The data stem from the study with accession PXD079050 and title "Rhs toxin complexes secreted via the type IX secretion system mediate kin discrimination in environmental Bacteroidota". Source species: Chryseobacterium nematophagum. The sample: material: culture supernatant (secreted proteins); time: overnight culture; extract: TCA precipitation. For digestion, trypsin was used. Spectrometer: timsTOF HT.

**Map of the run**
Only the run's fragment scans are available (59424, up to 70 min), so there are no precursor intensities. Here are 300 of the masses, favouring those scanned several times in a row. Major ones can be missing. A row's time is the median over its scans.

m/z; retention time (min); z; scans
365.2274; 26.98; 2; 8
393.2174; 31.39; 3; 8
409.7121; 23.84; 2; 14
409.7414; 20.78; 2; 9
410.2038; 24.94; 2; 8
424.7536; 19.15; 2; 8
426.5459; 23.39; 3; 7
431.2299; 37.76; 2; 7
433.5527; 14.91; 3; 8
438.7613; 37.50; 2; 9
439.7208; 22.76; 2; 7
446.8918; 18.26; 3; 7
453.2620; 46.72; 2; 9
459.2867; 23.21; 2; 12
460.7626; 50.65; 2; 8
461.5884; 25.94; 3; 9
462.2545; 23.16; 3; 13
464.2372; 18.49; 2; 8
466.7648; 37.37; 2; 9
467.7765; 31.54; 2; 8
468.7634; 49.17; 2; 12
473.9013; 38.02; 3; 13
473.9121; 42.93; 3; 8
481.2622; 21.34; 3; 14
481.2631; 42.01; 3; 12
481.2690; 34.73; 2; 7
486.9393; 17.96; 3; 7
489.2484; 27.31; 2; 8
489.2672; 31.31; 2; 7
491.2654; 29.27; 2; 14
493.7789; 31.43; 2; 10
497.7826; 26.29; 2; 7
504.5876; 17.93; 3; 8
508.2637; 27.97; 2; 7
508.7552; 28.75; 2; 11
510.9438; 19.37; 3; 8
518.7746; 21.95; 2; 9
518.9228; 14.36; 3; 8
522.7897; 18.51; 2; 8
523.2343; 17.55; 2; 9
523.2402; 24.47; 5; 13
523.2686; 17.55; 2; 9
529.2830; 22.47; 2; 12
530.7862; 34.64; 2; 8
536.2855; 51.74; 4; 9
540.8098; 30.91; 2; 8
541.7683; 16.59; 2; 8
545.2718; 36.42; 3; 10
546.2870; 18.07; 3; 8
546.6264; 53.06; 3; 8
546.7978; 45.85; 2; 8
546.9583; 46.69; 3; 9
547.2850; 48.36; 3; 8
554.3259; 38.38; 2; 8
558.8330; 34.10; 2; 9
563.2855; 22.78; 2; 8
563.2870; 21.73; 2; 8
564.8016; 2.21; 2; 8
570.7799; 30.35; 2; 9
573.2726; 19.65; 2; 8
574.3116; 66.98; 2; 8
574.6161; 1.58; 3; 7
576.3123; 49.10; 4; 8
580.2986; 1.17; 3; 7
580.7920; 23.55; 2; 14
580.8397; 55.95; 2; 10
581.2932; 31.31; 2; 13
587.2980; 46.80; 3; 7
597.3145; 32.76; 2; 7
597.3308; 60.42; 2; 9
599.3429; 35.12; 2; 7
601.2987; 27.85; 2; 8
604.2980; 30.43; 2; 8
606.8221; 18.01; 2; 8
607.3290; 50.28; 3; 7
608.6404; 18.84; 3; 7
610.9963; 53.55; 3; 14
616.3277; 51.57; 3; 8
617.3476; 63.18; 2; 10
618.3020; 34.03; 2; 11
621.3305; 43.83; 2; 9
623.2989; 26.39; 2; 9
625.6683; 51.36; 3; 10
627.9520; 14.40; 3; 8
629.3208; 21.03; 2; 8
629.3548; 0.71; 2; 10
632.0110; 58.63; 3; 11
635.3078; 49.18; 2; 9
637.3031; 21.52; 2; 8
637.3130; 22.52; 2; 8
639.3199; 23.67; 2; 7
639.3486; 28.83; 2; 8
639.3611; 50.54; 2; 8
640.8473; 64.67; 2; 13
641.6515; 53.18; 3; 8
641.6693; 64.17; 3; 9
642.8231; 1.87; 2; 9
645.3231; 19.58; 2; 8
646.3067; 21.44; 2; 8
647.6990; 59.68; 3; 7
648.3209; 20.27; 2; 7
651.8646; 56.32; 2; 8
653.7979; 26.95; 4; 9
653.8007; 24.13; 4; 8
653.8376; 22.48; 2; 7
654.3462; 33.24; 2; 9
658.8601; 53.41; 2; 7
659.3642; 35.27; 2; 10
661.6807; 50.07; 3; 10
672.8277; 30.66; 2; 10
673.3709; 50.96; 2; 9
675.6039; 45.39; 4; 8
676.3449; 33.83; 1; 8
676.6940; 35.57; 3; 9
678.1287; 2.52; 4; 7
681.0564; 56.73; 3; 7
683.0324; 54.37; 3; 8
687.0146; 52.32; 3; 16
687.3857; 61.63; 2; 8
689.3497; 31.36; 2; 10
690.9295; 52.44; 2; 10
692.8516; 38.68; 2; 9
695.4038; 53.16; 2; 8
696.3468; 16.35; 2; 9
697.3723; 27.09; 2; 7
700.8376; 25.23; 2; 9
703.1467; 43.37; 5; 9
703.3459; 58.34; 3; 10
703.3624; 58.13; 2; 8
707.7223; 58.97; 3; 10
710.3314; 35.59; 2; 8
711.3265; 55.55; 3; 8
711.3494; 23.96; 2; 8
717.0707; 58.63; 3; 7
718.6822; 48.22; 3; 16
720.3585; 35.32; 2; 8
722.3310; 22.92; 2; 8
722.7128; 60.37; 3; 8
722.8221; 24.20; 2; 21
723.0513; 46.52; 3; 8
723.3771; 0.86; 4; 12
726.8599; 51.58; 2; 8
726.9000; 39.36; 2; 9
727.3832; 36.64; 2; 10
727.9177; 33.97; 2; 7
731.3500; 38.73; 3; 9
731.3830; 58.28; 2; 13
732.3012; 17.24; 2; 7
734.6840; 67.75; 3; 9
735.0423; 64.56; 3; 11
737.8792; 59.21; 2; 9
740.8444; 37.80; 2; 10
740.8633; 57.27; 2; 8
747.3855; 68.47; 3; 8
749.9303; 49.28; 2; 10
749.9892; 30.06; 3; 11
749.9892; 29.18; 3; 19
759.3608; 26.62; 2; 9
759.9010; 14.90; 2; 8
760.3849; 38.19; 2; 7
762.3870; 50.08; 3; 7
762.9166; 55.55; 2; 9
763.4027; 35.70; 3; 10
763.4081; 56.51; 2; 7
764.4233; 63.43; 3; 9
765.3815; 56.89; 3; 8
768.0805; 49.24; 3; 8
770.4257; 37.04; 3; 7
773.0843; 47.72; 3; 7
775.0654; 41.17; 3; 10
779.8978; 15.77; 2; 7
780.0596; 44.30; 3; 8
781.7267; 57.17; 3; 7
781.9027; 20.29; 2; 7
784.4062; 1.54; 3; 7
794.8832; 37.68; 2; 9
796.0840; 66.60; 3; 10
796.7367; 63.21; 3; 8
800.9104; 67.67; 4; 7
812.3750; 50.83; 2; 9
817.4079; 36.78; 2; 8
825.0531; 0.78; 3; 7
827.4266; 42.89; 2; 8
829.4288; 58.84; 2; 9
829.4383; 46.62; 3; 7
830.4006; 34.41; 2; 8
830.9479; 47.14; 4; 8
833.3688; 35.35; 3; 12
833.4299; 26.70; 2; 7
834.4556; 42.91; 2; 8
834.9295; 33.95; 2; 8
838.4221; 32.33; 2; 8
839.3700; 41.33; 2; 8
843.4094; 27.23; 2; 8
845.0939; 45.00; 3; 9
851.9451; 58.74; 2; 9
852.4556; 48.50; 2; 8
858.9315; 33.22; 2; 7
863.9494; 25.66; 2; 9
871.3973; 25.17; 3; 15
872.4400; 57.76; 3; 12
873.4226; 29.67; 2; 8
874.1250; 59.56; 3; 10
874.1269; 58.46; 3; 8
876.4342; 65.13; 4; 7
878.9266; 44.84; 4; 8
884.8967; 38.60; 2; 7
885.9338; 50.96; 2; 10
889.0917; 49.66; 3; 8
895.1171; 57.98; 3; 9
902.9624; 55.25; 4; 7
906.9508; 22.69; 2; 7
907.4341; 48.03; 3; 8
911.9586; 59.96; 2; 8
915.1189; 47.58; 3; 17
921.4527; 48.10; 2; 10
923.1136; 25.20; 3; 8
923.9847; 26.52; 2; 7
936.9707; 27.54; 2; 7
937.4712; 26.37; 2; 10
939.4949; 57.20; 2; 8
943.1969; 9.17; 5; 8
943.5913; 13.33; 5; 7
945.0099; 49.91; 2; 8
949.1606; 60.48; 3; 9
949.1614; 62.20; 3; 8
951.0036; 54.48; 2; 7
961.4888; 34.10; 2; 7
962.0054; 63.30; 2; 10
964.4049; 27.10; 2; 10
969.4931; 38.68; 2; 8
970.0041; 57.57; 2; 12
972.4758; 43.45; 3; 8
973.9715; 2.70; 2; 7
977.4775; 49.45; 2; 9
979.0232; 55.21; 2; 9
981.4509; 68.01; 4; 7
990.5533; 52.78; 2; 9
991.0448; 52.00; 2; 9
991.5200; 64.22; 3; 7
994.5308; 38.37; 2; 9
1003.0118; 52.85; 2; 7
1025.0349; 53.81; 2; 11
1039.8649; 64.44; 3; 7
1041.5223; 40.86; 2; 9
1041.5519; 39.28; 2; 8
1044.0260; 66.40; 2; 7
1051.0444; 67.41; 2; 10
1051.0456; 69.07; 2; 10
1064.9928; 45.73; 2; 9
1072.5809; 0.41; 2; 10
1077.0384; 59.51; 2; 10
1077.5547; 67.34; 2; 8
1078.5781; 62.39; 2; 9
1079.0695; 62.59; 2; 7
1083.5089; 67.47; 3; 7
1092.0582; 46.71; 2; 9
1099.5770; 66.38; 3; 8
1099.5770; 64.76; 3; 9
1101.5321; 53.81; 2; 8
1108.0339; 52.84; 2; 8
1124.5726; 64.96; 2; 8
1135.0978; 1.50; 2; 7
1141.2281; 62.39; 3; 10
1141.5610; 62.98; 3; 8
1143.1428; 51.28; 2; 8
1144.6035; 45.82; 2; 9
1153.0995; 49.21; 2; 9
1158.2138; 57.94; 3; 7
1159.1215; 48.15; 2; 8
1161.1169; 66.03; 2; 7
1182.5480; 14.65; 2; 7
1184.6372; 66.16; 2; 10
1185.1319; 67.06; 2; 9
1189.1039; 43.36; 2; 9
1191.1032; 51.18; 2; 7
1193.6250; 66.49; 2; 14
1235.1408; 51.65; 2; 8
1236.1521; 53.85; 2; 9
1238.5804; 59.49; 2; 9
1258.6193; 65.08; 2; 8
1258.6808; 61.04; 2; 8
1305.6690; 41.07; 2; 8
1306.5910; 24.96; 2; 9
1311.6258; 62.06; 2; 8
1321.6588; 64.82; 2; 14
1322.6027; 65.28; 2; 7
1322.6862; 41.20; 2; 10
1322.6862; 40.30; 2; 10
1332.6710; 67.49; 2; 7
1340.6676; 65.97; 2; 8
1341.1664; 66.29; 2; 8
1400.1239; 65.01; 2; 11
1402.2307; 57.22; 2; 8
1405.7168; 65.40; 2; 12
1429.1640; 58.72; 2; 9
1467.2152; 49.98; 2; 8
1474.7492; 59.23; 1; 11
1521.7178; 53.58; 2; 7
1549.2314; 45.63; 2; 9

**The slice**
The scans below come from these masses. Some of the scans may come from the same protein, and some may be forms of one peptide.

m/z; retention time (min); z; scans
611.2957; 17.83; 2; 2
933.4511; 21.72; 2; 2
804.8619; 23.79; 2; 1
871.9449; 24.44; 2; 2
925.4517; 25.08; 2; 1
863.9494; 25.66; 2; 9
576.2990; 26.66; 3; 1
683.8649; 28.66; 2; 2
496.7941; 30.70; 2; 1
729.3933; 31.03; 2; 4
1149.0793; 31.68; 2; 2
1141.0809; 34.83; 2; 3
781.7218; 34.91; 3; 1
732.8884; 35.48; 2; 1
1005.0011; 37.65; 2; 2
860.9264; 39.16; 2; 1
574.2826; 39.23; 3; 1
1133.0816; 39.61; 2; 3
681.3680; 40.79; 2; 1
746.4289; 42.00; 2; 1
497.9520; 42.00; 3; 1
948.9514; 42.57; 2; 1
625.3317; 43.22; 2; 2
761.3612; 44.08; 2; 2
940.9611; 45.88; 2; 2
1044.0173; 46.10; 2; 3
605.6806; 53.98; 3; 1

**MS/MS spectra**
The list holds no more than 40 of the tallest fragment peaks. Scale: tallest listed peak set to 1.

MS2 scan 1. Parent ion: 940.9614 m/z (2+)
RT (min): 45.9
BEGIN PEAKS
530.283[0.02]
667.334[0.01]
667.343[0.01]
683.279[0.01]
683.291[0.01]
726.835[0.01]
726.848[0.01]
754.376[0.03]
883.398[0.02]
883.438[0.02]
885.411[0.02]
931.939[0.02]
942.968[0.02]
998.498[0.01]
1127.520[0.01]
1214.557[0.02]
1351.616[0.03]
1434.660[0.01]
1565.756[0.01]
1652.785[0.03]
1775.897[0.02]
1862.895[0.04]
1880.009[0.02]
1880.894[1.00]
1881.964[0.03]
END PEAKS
Peak labels:
m/z 530.283: b5
m/z 667.343: b6
m/z 683.291: y6
m/z 726.835: y13^2+
m/z 754.376: b7
m/z 883.398: y8
m/z 883.438: y16^2+
m/z 885.411: b8
m/z 931.939: precursor-H2O^2+
m/z 998.498: b9
m/z 1127.520: y10
m/z 1214.557: y11
m/z 1351.616: y12
m/z 1434.660: y13-H2O
m/z 1565.756: y14
m/z 1652.785: y15
m/z 1880.894: precursor
Potential peptides: {"DLSLTHSMISLGSC(+57.02)TMK": "very strong"}
From: glycine dehydrogenase (aminomethyl-transferring) (gcvP, A0A3M7TGG4)

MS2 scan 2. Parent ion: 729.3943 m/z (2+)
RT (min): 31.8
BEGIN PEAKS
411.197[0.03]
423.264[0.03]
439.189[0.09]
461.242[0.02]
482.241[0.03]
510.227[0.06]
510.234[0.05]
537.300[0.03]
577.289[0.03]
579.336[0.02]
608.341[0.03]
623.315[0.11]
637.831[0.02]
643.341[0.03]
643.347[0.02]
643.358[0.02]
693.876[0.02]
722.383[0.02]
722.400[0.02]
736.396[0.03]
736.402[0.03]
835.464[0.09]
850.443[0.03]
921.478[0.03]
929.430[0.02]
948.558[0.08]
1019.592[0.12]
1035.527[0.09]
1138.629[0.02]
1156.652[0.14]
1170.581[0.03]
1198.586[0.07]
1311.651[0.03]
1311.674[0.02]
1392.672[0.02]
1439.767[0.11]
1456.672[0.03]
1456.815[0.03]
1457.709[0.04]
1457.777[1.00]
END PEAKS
Peak labels:
m/z 411.197: a4
m/z 423.264: y3
m/z 439.189: b4
m/z 461.242: b9^2+
m/z 510.234: b5
m/z 537.300: y4
m/z 608.341: y5
m/z 623.315: b6
m/z 643.347: y11^2+
m/z 693.876: y12^2+
m/z 722.383: y6
m/z 736.402: b7
m/z 835.464: y7
m/z 850.443: b8
m/z 921.478: b9
m/z 948.558: y8
m/z 1019.592: y9
m/z 1035.527: b10
m/z 1156.652: y10
m/z 1198.586: b11
m/z 1311.674: b12
m/z 1457.777: precursor
Potential peptides: {"ATEHAILNANYLK": "very strong"}
From: glycine dehydrogenase (aminomethyl-transferring) (gcvP, A0A3M7TGG4)

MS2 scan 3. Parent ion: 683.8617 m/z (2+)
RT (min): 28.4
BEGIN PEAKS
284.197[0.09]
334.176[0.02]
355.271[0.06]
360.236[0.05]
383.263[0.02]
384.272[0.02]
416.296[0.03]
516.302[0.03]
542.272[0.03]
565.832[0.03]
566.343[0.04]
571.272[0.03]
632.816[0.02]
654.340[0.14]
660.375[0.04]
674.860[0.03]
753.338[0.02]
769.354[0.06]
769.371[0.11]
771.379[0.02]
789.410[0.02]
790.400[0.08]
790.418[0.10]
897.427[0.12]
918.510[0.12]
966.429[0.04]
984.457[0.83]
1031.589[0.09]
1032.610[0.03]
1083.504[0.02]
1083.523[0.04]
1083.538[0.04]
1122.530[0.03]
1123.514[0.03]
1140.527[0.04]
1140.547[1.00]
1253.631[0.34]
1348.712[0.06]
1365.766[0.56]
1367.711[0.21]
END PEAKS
Peak labels:
m/z 284.197: b3
m/z 355.271: a4
m/z 360.236: y3
m/z 383.263: b4
m/z 542.272: y9^2+
m/z 654.340: y5
m/z 674.860: precursor-H2O^2+
m/z 769.371: y6
m/z 897.427: y7
m/z 984.457: y8
m/z 1083.523: y9
m/z 1122.530: y10-H2O
m/z 1123.514: y10-NH3
m/z 1140.547: y10
m/z 1253.631: y11
Potential peptides: {"IIGVSQDMYGKR": "very strong"}
From: glycine dehydrogenase (aminomethyl-transferring) (gcvP, A0A3M7TGG4)

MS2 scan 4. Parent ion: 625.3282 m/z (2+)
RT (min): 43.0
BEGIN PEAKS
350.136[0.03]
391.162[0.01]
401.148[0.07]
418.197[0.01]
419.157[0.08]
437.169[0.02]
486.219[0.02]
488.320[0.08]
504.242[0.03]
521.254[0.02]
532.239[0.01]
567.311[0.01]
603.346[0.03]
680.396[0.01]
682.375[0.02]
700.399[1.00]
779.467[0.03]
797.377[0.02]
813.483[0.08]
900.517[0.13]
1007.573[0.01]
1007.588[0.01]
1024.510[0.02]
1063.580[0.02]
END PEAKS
Peak labels:
m/z 350.136: b3
m/z 419.157: b4-H2O
m/z 437.169: b4
m/z 488.320: y4
m/z 532.239: b5-H2O
m/z 603.346: y5
m/z 700.399: y6
m/z 813.483: y7
m/z 900.517: y8
m/z 1063.580: y9
Potential peptides: {"EGYSIPDSILR": "very strong"}
From: glycine dehydrogenase (aminomethyl-transferring) (gcvP, A0A3M7TGG4)

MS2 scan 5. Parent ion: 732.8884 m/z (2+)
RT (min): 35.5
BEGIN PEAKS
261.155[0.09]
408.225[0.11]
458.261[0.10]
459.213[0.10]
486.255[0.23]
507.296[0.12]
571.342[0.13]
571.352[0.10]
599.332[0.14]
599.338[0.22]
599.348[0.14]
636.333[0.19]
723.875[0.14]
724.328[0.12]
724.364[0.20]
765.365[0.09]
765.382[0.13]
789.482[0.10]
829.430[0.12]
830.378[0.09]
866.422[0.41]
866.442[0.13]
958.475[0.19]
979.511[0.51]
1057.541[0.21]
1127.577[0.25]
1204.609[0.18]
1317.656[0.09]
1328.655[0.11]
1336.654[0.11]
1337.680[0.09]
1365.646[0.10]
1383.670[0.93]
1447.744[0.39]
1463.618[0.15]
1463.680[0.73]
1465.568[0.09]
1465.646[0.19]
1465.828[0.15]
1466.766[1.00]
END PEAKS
Peak labels:
m/z 261.155: y2
m/z 408.225: y3
m/z 458.261: a4
m/z 486.255: b4
m/z 507.296: y4
m/z 571.342: a5
m/z 599.338: b5
m/z 636.333: y5
m/z 723.875: precursor-H2O^2+
m/z 724.364: precursor-NH3^2+
m/z 765.382: y6
m/z 829.430: b7
m/z 866.422: y7
m/z 958.475: b8
m/z 979.511: y8
m/z 1057.541: b9
m/z 1204.609: b10
m/z 1336.654: y11
Potential peptides: {"KDEILTEEVFNK": "very strong"}
From: glycine dehydrogenase (aminomethyl-transferring) (gcvP, A0A3M7TGG4)

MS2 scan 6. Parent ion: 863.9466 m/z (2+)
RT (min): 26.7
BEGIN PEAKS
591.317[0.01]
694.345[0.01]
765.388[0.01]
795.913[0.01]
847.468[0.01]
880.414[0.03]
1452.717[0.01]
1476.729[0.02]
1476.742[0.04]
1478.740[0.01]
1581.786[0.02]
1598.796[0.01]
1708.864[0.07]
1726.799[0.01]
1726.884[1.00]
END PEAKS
Peak labels:
m/z 591.317: y5
m/z 694.345: b6
m/z 765.388: b7
m/z 847.468: y7
m/z 880.414: b8
m/z 1476.742: y13
m/z 1726.884: precursor
Potential peptides: {"HISINEADKQAMLEK": "strong"}
From: glycine dehydrogenase (aminomethyl-transferring) (gcvP, A0A3M7TGG4)

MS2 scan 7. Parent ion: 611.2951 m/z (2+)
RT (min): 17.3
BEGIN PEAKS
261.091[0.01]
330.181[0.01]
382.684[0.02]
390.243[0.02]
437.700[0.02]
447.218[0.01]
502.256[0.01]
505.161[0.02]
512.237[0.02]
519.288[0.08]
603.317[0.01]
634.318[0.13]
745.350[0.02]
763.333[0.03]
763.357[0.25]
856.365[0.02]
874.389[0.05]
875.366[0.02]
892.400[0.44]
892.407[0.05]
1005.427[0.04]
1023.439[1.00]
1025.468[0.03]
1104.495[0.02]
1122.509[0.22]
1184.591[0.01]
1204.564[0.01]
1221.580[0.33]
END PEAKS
Peak labels:
m/z 261.091: int ME
m/z 330.181: b3
m/z 390.243: y3
m/z 437.700: y7-H2O^2+
m/z 502.256: y4-NH3
m/z 505.161: int MEED
m/z 519.288: y4
m/z 634.318: y5
m/z 745.350: y6-H2O
m/z 763.357: y6
m/z 874.389: y7-H2O
m/z 875.366: y7-NH3
m/z 892.400: y7
m/z 1005.427: y8-H2O
m/z 1023.439: y8
m/z 1104.495: y9-H2O
m/z 1122.509: y9
m/z 1221.580: precursor
Potential peptides: {"VVMEEDEKSR": "very strong"}
From: glycine dehydrogenase (aminomethyl-transferring) (gcvP, A0A3M7TGG4)

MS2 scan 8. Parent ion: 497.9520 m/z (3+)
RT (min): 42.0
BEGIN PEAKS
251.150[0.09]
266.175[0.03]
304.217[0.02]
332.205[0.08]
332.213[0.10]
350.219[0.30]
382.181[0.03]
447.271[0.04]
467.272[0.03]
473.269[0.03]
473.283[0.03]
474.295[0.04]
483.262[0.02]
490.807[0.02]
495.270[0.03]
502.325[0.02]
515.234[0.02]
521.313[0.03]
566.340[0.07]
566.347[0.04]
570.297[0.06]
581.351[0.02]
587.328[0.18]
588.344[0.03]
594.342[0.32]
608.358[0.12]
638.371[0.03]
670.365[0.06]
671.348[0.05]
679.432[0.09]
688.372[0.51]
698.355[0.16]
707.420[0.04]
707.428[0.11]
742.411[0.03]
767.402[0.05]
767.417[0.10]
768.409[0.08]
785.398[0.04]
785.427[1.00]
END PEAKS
Peak labels:
m/z 251.150: b2
m/z 332.205: b3-H2O
m/z 350.219: b3
m/z 447.271: b4
m/z 473.283: y4
m/z 566.347: a5
m/z 570.297: y5-NH3
m/z 587.328: y5
m/z 594.342: b5
m/z 670.365: y6-H2O
m/z 671.348: y6-NH3
m/z 679.432: a6
m/z 688.372: y6
m/z 707.420: b6
m/z 767.417: y7-H2O
m/z 785.427: y7
Potential peptides: {"HLVPFLPTNANIR": "very strong"}
From: glycine dehydrogenase (aminomethyl-transferring) (gcvP, A0A3M7TGG4)

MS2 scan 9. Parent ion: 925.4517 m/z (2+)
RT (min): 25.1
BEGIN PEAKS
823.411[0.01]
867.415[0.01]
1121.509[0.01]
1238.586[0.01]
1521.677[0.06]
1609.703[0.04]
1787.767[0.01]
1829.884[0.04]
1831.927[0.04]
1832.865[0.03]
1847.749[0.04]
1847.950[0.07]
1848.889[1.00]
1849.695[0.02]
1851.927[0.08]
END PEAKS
Peak labels:
m/z 1121.509: y11
m/z 1521.677: y15
Potential peptides: {"LKSPATMGADC(+57.02)AVGTSQR": "weak"}
From: glycine dehydrogenase (aminomethyl-transferring) (gcvP, A0A3M7TGG4), if the peptide is right

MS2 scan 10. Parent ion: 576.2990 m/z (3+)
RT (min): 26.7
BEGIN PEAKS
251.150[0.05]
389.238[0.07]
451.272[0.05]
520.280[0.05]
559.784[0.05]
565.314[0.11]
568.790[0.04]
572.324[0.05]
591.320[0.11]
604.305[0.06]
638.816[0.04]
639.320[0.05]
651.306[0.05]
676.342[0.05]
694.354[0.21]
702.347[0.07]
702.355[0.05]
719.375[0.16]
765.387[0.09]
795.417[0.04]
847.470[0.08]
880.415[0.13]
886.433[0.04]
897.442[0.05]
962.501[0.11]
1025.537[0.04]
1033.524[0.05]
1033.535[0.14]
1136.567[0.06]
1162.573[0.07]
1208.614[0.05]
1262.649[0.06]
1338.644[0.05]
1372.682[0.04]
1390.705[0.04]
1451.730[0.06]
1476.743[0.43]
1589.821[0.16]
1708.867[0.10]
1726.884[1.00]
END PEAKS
The same neutral mass as scan 6, in a different charge state and at about the same time. Shared peaks include scan 6's b6, b7, b8, y5, y7 and y13.
Peak labels:
m/z 251.150: b2
m/z 389.238: y3
m/z 451.272: b4
m/z 520.280: y4
m/z 559.784: b10-H2O^2+
m/z 565.314: b5
m/z 568.790: b10^2+
m/z 591.320: y5
m/z 604.305: b11^2+
m/z 638.816: y11^2+
m/z 639.320: y11^2+ isotope
m/z 676.342: b6-H2O
m/z 694.354: b6
m/z 702.347: y6-NH3
m/z 719.375: y6
m/z 765.387: b7
m/z 795.417: y14^2+
m/z 847.470: y7
m/z 880.415: b8
m/z 962.501: y8
m/z 1033.535: y9
m/z 1136.567: b10
m/z 1162.573: y10
m/z 1338.644: b12
m/z 1372.682: y12-NH3
m/z 1451.730: b13
m/z 1476.743: y13
m/z 1589.821: y14
m/z 1726.884: precursor
Potential peptides: {"HISINEADKQAMLEK": "very strong"}
From: glycine dehydrogenase (aminomethyl-transferring) (gcvP, A0A3M7TGG4)

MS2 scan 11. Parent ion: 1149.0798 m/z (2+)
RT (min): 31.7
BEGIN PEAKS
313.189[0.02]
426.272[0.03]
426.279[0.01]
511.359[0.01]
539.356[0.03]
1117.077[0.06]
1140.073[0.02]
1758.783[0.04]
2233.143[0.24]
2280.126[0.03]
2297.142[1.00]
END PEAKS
Peak labels:
m/z 313.189: b3
m/z 426.272: b4
m/z 511.359: a5
m/z 539.356: b5
m/z 1117.077: precursor-CH4SO^2+
m/z 1140.073: precursor-H2O^2+
m/z 1758.783: y18
m/z 2297.142: precursor
Potential peptides: {"NVVLIPQSAHGTNPASAAM(+15.99)AGM(+15.99)K": "weak"}
From: glycine dehydrogenase (aminomethyl-transferring) (gcvP, A0A3M7TGG4), if the peptide is right

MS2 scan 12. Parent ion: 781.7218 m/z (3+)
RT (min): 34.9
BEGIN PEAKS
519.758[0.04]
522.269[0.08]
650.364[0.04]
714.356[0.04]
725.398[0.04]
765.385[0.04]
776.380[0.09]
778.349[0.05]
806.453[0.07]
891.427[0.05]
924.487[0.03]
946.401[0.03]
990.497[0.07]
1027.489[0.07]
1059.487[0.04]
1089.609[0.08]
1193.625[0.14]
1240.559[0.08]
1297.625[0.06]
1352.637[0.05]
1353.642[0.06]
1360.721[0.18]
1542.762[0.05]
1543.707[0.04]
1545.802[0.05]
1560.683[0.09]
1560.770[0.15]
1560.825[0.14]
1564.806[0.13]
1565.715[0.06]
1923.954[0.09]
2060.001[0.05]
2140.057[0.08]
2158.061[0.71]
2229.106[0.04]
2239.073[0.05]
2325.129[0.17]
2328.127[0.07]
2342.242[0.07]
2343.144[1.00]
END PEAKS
Peak labels:
m/z 519.758: y8^2+
m/z 522.269: y4
m/z 650.364: y5
m/z 765.385: y6
m/z 778.349: b7
m/z 891.427: b8
m/z 990.497: b9
m/z 1240.559: y10
m/z 1353.642: y11
m/z 1560.770: b14-H2O
m/z 1923.954: y16
m/z 2140.057: y18-H2O
m/z 2158.061: y18
m/z 2229.106: y19
m/z 2343.144: precursor
Potential peptides: {"NAPHTEQLVISDSWDKPYSR": "very strong"}
From: glycine dehydrogenase (aminomethyl-transferring) (gcvP, A0A3M7TGG4)

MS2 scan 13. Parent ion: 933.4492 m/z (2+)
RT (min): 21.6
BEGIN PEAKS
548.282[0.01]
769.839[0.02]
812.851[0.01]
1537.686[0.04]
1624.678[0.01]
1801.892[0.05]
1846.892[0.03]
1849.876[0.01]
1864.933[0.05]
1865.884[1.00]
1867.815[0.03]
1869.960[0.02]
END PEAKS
Peak labels:
m/z 548.282: y5
m/z 812.851: y16^2+
m/z 1537.686: y15
m/z 1624.678: y16
m/z 1865.884: precursor
Potential peptides: {"LKSPATM(+15.99)GADC(+57.02)AVGTSQR": "weak"}
From: glycine dehydrogenase (aminomethyl-transferring) (gcvP, A0A3M7TGG4), if the peptide is right

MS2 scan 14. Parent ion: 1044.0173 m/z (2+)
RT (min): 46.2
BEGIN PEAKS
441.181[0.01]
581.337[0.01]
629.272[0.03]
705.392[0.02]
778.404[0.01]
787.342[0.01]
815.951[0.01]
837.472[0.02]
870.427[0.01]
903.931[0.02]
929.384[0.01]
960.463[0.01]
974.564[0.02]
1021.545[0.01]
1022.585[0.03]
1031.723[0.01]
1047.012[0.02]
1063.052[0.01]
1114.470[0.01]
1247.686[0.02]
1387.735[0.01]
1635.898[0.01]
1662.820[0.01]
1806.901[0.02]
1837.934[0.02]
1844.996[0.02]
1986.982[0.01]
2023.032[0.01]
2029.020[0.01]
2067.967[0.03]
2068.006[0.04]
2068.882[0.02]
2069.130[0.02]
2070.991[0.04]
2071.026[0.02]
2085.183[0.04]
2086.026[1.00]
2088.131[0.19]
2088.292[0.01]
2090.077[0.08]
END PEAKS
Peak labels:
m/z 629.272: b5
m/z 705.392: y6
m/z 778.404: y14-H2O^2+
m/z 787.342: b7
m/z 974.564: y9
m/z 1387.735: y12
Potential peptides: {"THQFDASYYGVLLQYPGK": "strong"}
From: glycine dehydrogenase (aminomethyl-transferring) (gcvP, A0A3M7TGG4)

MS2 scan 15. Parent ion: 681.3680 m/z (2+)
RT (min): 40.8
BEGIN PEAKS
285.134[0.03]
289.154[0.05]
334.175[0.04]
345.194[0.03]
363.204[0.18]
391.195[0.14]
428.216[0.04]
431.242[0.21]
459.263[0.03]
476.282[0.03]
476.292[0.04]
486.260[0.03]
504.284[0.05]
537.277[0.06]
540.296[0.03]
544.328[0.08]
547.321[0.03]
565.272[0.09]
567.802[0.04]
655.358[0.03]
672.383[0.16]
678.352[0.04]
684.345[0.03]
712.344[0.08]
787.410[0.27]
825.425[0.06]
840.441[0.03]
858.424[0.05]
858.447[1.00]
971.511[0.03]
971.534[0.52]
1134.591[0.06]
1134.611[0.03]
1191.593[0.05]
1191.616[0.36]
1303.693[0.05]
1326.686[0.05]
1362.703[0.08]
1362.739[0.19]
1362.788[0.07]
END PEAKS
Peak labels:
m/z 285.134: int HF
m/z 334.175: int LGY
m/z 363.204: a4
m/z 391.195: b4
m/z 428.216: int IADQ
m/z 431.242: y3
m/z 486.260: y8^2+
m/z 504.284: b5
m/z 544.328: y4
m/z 567.802: y9^2+
m/z 655.358: y5-NH3
m/z 672.383: y5
m/z 787.410: y6
m/z 840.441: y7-H2O
m/z 858.447: y7
m/z 971.534: y8
m/z 1134.591: y9
m/z 1191.616: y10
Potential peptides: {"GLGYIADQIHFK": "very strong"}
From: glycine dehydrogenase (aminomethyl-transferring) (gcvP, A0A3M7TGG4)

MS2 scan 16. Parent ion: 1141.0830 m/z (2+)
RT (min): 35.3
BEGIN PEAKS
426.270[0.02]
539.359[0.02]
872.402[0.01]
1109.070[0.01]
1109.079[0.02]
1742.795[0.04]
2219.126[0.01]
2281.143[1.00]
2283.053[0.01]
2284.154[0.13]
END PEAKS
Peak labels:
m/z 426.270: b4
m/z 539.359: b5
m/z 1109.079: precursor-CH4SO^2+
m/z 1742.795: y18
m/z 2281.143: precursor
Potential peptides: {"NVVLIPQSAHGTNPASAAM(+15.99)AGMK": "very weak", "NVVLIPQSAHGTNPASAAMAGM(+15.99)K": "very weak"}
Too few site-determining ions to place the modification firmly.
From: glycine dehydrogenase (aminomethyl-transferring) (gcvP, A0A3M7TGG4), if the peptide is right

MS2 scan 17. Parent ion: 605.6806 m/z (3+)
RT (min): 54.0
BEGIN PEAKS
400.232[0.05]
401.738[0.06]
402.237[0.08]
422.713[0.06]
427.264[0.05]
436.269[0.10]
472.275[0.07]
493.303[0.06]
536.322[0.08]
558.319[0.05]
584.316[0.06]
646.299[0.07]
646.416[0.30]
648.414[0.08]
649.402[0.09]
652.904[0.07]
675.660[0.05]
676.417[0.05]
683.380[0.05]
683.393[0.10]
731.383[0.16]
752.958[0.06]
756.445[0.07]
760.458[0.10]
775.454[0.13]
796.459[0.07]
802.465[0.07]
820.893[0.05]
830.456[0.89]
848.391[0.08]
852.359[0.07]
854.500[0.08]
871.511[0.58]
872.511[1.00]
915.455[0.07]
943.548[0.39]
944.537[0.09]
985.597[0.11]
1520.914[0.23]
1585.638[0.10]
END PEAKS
Peak labels:
m/z 472.275: b8^2+
m/z 493.303: y9^2+
m/z 646.416: y6
m/z 731.383: b6
m/z 775.454: y7
m/z 802.465: a7
m/z 830.456: b7
m/z 854.500: y8-H2O
m/z 872.511: y8
m/z 943.548: b8
m/z 985.597: y9
m/z 1520.914: y14
Potential peptides: {"FFVSHLVLPQ(+0.98)TVSVLK": "strong"}
From: glycine dehydrogenase (aminomethyl-transferring) (gcvP, A0A3M7TGG4)

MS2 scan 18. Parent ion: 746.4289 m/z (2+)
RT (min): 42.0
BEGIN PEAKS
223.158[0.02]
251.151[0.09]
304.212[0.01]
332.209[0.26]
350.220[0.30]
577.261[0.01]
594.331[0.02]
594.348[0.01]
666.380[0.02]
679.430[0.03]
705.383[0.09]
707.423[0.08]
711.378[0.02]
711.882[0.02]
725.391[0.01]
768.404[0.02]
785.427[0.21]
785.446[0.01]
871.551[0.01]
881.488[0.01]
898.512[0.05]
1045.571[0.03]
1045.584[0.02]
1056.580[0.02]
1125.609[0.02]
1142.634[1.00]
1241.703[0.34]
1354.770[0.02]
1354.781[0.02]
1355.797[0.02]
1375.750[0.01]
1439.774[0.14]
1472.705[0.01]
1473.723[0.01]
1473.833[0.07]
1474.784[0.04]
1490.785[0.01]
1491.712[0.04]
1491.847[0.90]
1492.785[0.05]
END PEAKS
Same neutral mass as scan 8, at another charge and at about the same time. The peaks in common include scan 8's b2, b3, b6 and y7.
Peak labels:
m/z 223.158: a2
m/z 251.151: b2
m/z 332.209: b3-H2O
m/z 350.220: b3
m/z 679.430: a6
m/z 707.423: b6
m/z 768.404: y7-NH3
m/z 785.427: y7
m/z 881.488: y8-NH3
m/z 898.512: y8
m/z 1045.584: y9
m/z 1125.609: y10-NH3
m/z 1142.634: y10
m/z 1241.703: y11
m/z 1354.781: y12
m/z 1491.847: precursor
Potential peptides: {"HLVPFLPTNANIR": "very strong"}
From: glycine dehydrogenase (aminomethyl-transferring) (gcvP, A0A3M7TGG4)

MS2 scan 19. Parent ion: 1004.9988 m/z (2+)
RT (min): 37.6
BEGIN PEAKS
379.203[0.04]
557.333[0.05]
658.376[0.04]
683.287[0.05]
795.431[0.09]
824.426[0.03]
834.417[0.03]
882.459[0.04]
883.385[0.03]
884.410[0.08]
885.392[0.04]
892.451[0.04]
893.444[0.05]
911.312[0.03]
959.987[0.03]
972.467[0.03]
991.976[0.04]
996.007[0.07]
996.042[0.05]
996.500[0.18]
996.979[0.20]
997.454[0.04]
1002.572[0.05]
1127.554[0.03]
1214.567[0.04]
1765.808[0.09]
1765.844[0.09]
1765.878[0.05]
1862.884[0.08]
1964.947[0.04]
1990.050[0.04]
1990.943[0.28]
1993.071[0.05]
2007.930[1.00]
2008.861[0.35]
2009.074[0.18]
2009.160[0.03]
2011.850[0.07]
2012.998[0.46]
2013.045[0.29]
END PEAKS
Compared with scan 1, this peptide measures about 128.07 Da heavier. Shared peaks include scan 1's y6, y8 and y11. Shifted by that mass: scan 1's b6 to 795.431 (b7 here), b7 to 882.459 (b8 here).
Peak labels:
m/z 379.203: y3
m/z 557.333: b5
m/z 658.376: b6
m/z 683.287: y6
m/z 795.431: b7
m/z 882.459: b8
m/z 883.385: y8
m/z 996.007: precursor-H2O^2+
m/z 996.500: y9
m/z 1214.567: y11
m/z 1765.878: y16
m/z 1862.884: b17
Potential peptides: {"KDLSLTHSMISLGSC(+57.02)TMK": "very strong"}
From: glycine dehydrogenase (aminomethyl-transferring) (gcvP, A0A3M7TGG4)

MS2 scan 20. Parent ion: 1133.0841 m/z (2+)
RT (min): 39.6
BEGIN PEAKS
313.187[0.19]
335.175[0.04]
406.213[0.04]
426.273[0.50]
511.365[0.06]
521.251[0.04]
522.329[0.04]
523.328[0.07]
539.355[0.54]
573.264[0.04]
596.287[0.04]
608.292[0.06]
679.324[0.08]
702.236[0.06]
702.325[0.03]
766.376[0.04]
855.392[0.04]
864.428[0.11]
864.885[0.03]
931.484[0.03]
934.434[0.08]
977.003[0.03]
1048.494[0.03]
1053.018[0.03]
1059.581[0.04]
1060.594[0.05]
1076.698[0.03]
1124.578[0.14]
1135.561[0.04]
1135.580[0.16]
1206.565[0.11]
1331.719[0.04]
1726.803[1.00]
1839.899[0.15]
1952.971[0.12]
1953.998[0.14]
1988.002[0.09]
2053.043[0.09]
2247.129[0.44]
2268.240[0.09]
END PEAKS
Peak labels:
m/z 313.187: b3
m/z 335.175: y3
m/z 406.213: y4
m/z 426.273: b4
m/z 511.365: a5
m/z 521.251: int PQSAH
m/z 522.329: b5-NH3
m/z 539.355: b5
m/z 608.292: y6
m/z 679.324: y7
m/z 855.392: y18-NH3^2+
m/z 1048.494: y11
m/z 1124.578: precursor-NH3^2+
m/z 1206.565: y13
m/z 1331.719: b13
m/z 1726.803: y18
m/z 1839.899: y19
m/z 1952.971: y20
m/z 1988.002: b21
Potential peptides: {"NVVLIPQSAHGTNPASAAMAGMK": "very strong"}
From: glycine dehydrogenase (aminomethyl-transferring) (gcvP, A0A3M7TGG4)

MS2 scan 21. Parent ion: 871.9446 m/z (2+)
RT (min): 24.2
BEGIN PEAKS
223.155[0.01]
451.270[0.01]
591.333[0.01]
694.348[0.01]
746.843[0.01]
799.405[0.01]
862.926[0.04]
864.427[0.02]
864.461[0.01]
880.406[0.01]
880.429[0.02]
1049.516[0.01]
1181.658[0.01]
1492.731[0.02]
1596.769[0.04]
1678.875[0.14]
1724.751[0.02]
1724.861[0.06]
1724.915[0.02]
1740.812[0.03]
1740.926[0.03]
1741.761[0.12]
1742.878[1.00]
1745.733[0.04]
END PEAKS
Against scan 6, this peptide measures about 16.00 Da heavier. The peaks in common include that scan's b6 and b8. Shifted by that mass: scan 6's y13 to 1492.731.
Peak labels:
m/z 223.155: a2
m/z 451.270: b4
m/z 694.348: b6
m/z 862.926: precursor-H2O^2+
m/z 880.406: b8
m/z 1049.516: y9
m/z 1492.731: y13
m/z 1596.769: b14
m/z 1742.878: precursor
Potential peptides: {"HISINEADKQAM(+15.99)LEK": "strong"}
From: glycine dehydrogenase (aminomethyl-transferring) (gcvP, A0A3M7TGG4)

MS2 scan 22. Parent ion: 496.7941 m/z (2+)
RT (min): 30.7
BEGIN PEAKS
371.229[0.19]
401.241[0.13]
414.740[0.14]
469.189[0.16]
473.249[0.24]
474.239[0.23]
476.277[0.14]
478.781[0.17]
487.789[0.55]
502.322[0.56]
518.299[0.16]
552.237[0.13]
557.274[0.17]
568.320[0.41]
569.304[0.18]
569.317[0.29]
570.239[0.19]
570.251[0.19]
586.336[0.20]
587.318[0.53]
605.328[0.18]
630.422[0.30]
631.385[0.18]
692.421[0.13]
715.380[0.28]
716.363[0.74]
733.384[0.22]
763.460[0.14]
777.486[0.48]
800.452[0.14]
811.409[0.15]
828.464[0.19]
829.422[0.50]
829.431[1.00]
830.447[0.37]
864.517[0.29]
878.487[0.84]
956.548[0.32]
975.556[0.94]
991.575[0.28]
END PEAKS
Peak labels:
m/z 371.229: y3-H2O
m/z 473.249: b4-H2O
m/z 474.239: b4-NH3
m/z 487.789: precursor-H2O^2+
m/z 502.322: y4
m/z 518.299: int FKLE
m/z 586.336: b5-H2O
m/z 587.318: b5-NH3
m/z 630.422: y5
m/z 715.380: b6-H2O
m/z 716.363: b6-NH3
m/z 733.384: b6
m/z 777.486: y6
m/z 828.464: b7-H2O
m/z 864.517: y7
Potential peptides: {"QSFKLELK": "very strong"}
From: glycine dehydrogenase (aminomethyl-transferring) (gcvP, A0A3M7TGG4)

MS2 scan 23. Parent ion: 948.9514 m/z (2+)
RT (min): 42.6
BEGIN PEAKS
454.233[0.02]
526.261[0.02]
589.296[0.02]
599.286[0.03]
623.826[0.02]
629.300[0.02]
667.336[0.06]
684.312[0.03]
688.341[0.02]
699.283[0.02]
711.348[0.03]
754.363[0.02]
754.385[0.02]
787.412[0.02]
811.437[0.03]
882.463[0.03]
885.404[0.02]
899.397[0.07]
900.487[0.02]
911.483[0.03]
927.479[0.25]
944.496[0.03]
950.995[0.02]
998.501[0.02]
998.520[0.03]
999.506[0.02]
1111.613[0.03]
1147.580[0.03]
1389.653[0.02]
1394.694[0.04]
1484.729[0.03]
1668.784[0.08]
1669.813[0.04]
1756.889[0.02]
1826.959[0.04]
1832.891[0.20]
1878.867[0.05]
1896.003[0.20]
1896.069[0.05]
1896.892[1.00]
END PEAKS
Against scan 1, the neutral mass is about 15.98 Da heavier. The peaks in common include that scan's b6, b7, b8 and b9. Moved by the same mass: scan 1's y6 to 699.283, y8 to 899.397, y15 to 1668.784.
Peak labels:
m/z 667.336: b6
m/z 684.312: y12^2+
m/z 699.283: y6
m/z 754.363: b7
m/z 885.404: b8
m/z 899.397: y8
m/z 998.501: b9
m/z 999.506: b9 isotope
m/z 1668.784: y15
m/z 1896.892: precursor
Potential peptides: {"DLSLTHSMISLGSC(+57.02)TM(+15.99)K": "strong"}
From: glycine dehydrogenase (aminomethyl-transferring) (gcvP, A0A3M7TGG4)

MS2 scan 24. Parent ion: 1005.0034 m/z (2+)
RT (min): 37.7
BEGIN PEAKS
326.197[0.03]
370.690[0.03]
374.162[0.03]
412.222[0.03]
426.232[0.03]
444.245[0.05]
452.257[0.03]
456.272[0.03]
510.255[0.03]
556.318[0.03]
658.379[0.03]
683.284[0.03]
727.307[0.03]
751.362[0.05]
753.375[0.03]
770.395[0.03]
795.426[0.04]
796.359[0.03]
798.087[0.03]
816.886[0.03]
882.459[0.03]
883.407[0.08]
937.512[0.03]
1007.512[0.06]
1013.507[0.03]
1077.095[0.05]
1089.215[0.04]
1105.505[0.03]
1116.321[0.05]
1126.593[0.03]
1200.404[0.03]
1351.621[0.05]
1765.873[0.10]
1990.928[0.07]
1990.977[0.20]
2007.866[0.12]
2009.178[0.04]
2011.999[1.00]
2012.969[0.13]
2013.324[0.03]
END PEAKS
Same precursor as scan 19 and at about the same time. Recurring here: scan 19's b6, b7, b8, y6 and y16.
Peak labels:
m/z 426.232: b4-H2O
m/z 444.245: b4
m/z 658.379: b6
m/z 683.284: y6
m/z 795.426: b7
m/z 796.359: y7
m/z 882.459: b8
m/z 883.407: y8
m/z 1013.507: b9
m/z 1126.593: b10
m/z 1351.621: y12
m/z 1765.873: y16
Potential peptides: {"KDLSLTHSMISLGSC(+57.02)TMK": "very strong"}
From: glycine dehydrogenase (aminomethyl-transferring) (gcvP, A0A3M7TGG4)

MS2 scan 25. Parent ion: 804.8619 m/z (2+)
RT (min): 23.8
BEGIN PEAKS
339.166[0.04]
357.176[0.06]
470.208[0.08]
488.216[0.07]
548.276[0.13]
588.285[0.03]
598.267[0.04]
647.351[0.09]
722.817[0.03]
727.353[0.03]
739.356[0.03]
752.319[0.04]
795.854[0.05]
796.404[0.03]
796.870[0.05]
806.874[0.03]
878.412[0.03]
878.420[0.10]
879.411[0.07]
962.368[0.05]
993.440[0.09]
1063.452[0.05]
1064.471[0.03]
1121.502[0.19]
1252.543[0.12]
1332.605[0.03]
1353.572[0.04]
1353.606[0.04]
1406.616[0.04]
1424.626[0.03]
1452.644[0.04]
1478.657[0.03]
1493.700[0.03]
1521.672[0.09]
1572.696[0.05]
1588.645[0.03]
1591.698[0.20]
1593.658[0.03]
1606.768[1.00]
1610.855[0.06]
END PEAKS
Peak labels:
m/z 339.166: b4-H2O
m/z 357.176: b4
m/z 470.208: b5-H2O
m/z 488.216: b5
m/z 548.276: y5
m/z 598.267: b7-H2O
m/z 647.351: y6
m/z 795.854: precursor-H2O^2+
m/z 878.412: y8
m/z 962.368: b10
m/z 993.440: y9
m/z 1064.471: y10
m/z 1121.502: y11
m/z 1252.543: y12
m/z 1353.572: y13
m/z 1406.616: y14-H2O
m/z 1424.626: y14
m/z 1521.672: y15
Potential peptides: {"SPATMGADC(+57.02)AVGTSQR": "very strong"}
From: glycine dehydrogenase (aminomethyl-transferring) (gcvP, A0A3M7TGG4)

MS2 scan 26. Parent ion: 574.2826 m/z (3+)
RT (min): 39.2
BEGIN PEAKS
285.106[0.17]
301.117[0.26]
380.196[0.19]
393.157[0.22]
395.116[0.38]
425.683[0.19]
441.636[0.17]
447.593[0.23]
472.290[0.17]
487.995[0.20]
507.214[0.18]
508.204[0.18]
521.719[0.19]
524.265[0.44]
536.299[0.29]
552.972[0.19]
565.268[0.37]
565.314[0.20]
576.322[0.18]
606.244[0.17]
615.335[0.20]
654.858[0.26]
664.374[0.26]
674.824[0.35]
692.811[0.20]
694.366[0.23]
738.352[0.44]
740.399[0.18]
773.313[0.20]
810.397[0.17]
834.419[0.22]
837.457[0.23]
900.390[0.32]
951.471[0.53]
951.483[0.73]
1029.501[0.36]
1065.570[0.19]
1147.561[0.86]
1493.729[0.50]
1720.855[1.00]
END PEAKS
Peak labels:
m/z 524.265: y9-NH3^2+
m/z 738.352: y13-H2O^2+
m/z 951.483: y8
m/z 1493.729: y13
Potential peptides: {"NLENGEIDFDDLKAK": "weak"}
From: glycine dehydrogenase (aminomethyl-transferring) (gcvP, A0A3M7TGG4), if the peptide is right

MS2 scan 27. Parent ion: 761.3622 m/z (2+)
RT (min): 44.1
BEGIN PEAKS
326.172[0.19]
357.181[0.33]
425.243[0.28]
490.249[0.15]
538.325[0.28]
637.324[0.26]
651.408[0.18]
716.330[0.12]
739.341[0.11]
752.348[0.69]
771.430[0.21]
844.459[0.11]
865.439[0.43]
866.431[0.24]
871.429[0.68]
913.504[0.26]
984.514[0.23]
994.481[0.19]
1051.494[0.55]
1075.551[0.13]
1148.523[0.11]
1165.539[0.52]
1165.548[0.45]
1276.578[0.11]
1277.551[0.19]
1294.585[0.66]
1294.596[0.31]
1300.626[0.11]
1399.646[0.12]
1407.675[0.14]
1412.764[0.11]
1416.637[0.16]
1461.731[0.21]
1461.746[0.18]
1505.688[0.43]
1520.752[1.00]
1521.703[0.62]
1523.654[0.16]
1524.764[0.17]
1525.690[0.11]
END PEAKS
Peak labels:
m/z 357.181: b3
m/z 490.249: y4
m/z 637.324: y5
m/z 752.348: y6
m/z 865.439: y7
m/z 994.481: y8
m/z 1051.494: y9
m/z 1148.523: y10-NH3
m/z 1165.539: y10
m/z 1276.578: y11-H2O
m/z 1277.551: y11-NH3
m/z 1294.585: y11
m/z 1407.675: y12
Potential peptides: {"NLENGEIDFDDLK": "very strong"}
From: glycine dehydrogenase (aminomethyl-transferring) (gcvP, A0A3M7TGG4)

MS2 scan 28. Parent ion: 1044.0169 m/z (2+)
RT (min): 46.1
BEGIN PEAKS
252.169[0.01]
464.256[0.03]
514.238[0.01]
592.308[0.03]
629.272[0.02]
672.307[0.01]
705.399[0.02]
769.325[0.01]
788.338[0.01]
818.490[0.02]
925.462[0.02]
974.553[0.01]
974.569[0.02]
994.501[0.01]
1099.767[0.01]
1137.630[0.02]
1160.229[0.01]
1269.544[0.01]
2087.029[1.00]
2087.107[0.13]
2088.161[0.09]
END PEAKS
The same precursor as scan 14 and at about the same time. The peaks in common include scan 14's b5, y6 and y9.
Peak labels:
m/z 464.256: y4
m/z 514.238: b4
m/z 592.308: y5
m/z 629.272: b5
m/z 705.399: y6
m/z 769.325: b7-H2O
m/z 818.490: y7
m/z 974.569: y9
m/z 1137.630: y10
m/z 1269.544: b11
m/z 2087.029: precursor
Potential peptides: {"THQFDASYYGVLLQYPGK": "strong"}
From: glycine dehydrogenase (aminomethyl-transferring) (gcvP, A0A3M7TGG4)

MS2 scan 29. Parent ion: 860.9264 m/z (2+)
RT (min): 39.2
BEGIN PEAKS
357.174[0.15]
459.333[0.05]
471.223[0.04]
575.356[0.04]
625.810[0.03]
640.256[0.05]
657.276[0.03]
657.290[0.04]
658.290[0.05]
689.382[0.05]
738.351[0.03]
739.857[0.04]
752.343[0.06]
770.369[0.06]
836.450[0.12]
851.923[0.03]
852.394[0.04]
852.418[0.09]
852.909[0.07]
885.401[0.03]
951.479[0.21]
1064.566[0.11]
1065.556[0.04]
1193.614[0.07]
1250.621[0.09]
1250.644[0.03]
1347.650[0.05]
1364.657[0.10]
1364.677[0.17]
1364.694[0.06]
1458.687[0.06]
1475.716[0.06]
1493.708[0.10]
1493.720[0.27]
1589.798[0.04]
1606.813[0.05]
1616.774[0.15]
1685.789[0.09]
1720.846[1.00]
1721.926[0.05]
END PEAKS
Against scan 27, this peptide measures about 199.13 Da heavier. The peaks in common include scan 27's b3. Shifted by that mass: that scan's y4 to 689.382 (y6 here), y5 to 836.450 (y7 here), y6 to 951.479 (y8 here), y7 to 1064.566 (y9 here), y8 to 1193.614 (y10 here).
Peak labels:
m/z 357.174: b3
m/z 459.333: y4
m/z 471.223: b4
m/z 625.810: y11^2+
m/z 640.256: b6-NH3
m/z 657.290: b6
m/z 689.382: y6
m/z 738.351: y13-H2O^2+
m/z 752.343: b13^2+
m/z 770.369: b7
m/z 836.450: y7
m/z 851.923: precursor-H2O^2+
m/z 852.418: precursor-NH3^2+
m/z 885.401: b8
m/z 951.479: y8
m/z 1064.566: y9
m/z 1193.614: y10
m/z 1250.621: y11
m/z 1347.650: y12-NH3
m/z 1364.677: y12
m/z 1475.716: y13-H2O
m/z 1493.708: y13
m/z 1589.798: y14-NH3
m/z 1606.813: y14
m/z 1720.846: precursor
Potential peptides: {"NLENGEIDFDDLKAK": "very strong"}
From: glycine dehydrogenase (aminomethyl-transferring) (gcvP, A0A3M7TGG4)

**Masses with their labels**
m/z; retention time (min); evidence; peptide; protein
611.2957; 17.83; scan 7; VVMEEDEKSR; gcvP
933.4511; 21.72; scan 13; LKSPATM(+15.99)GADC(+57.02)AVGTSQR (uncertain); gcvP, if the peptide is right
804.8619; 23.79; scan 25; SPATMGADC(+57.02)AVGTSQR; gcvP
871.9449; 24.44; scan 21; HISINEADKQAM(+15.99)LEK; gcvP
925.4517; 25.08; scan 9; LKSPATMGADC(+57.02)AVGTSQR (uncertain); gcvP, if the peptide is right
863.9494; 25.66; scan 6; HISINEADKQAMLEK; gcvP
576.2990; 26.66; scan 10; HISINEADKQAMLEK; gcvP
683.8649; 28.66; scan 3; IIGVSQDMYGKR; gcvP
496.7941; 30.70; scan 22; QSFKLELK; gcvP
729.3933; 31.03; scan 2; ATEHAILNANYLK; gcvP
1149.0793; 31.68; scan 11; NVVLIPQSAHGTNPASAAM(+15.99)AGM(+15.99)K (uncertain); gcvP, if the peptide is right
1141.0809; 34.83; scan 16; NVVLIPQSAHGTNPASAAM(+15.99)AGMK (only a guess); gcvP, if the peptide is right
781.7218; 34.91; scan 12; NAPHTEQLVISDSWDKPYSR; gcvP
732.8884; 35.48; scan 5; KDEILTEEVFNK; gcvP
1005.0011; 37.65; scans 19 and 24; KDLSLTHSMISLGSC(+57.02)TMK; gcvP
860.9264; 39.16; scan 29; NLENGEIDFDDLKAK; gcvP
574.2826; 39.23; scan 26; NLENGEIDFDDLKAK (uncertain); gcvP, if the peptide is right
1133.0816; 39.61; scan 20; NVVLIPQSAHGTNPASAAMAGMK; gcvP
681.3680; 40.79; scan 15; GLGYIADQIHFK; gcvP
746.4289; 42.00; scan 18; HLVPFLPTNANIR; gcvP
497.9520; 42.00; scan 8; HLVPFLPTNANIR; gcvP
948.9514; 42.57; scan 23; DLSLTHSMISLGSC(+57.02)TM(+15.99)K; gcvP
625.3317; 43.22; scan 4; EGYSIPDSILR; gcvP
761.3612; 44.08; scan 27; NLENGEIDFDDLK; gcvP
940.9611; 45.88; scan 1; DLSLTHSMISLGSC(+57.02)TMK; gcvP
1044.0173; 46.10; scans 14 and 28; THQFDASYYGVLLQYPGK; gcvP
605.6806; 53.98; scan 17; FFVSHLVLPQ(+0.98)TVSVLK; gcvP

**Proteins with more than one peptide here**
- Scans 1, 2, 3, 4, 5, 6, 7, 8, 10, 12, 14, 15, 17, 18, 19, 20, 21, 22, 23, 24, 25, 27, 28 and 29: 18 peptides of glycine dehydrogenase (aminomethyl-transferring) (gcvP, A0A3M7TGG4). These scans cover residues 10-24, 169-184, 201-218, 253-268, 297-308, 352-363, 389-398, 445-475, 492-509, 590-612, 618-632, 723-735, 774-786 and 891-910 of its 952 residues. Scans 9, 11, 13, 16 and 26 may belong here too.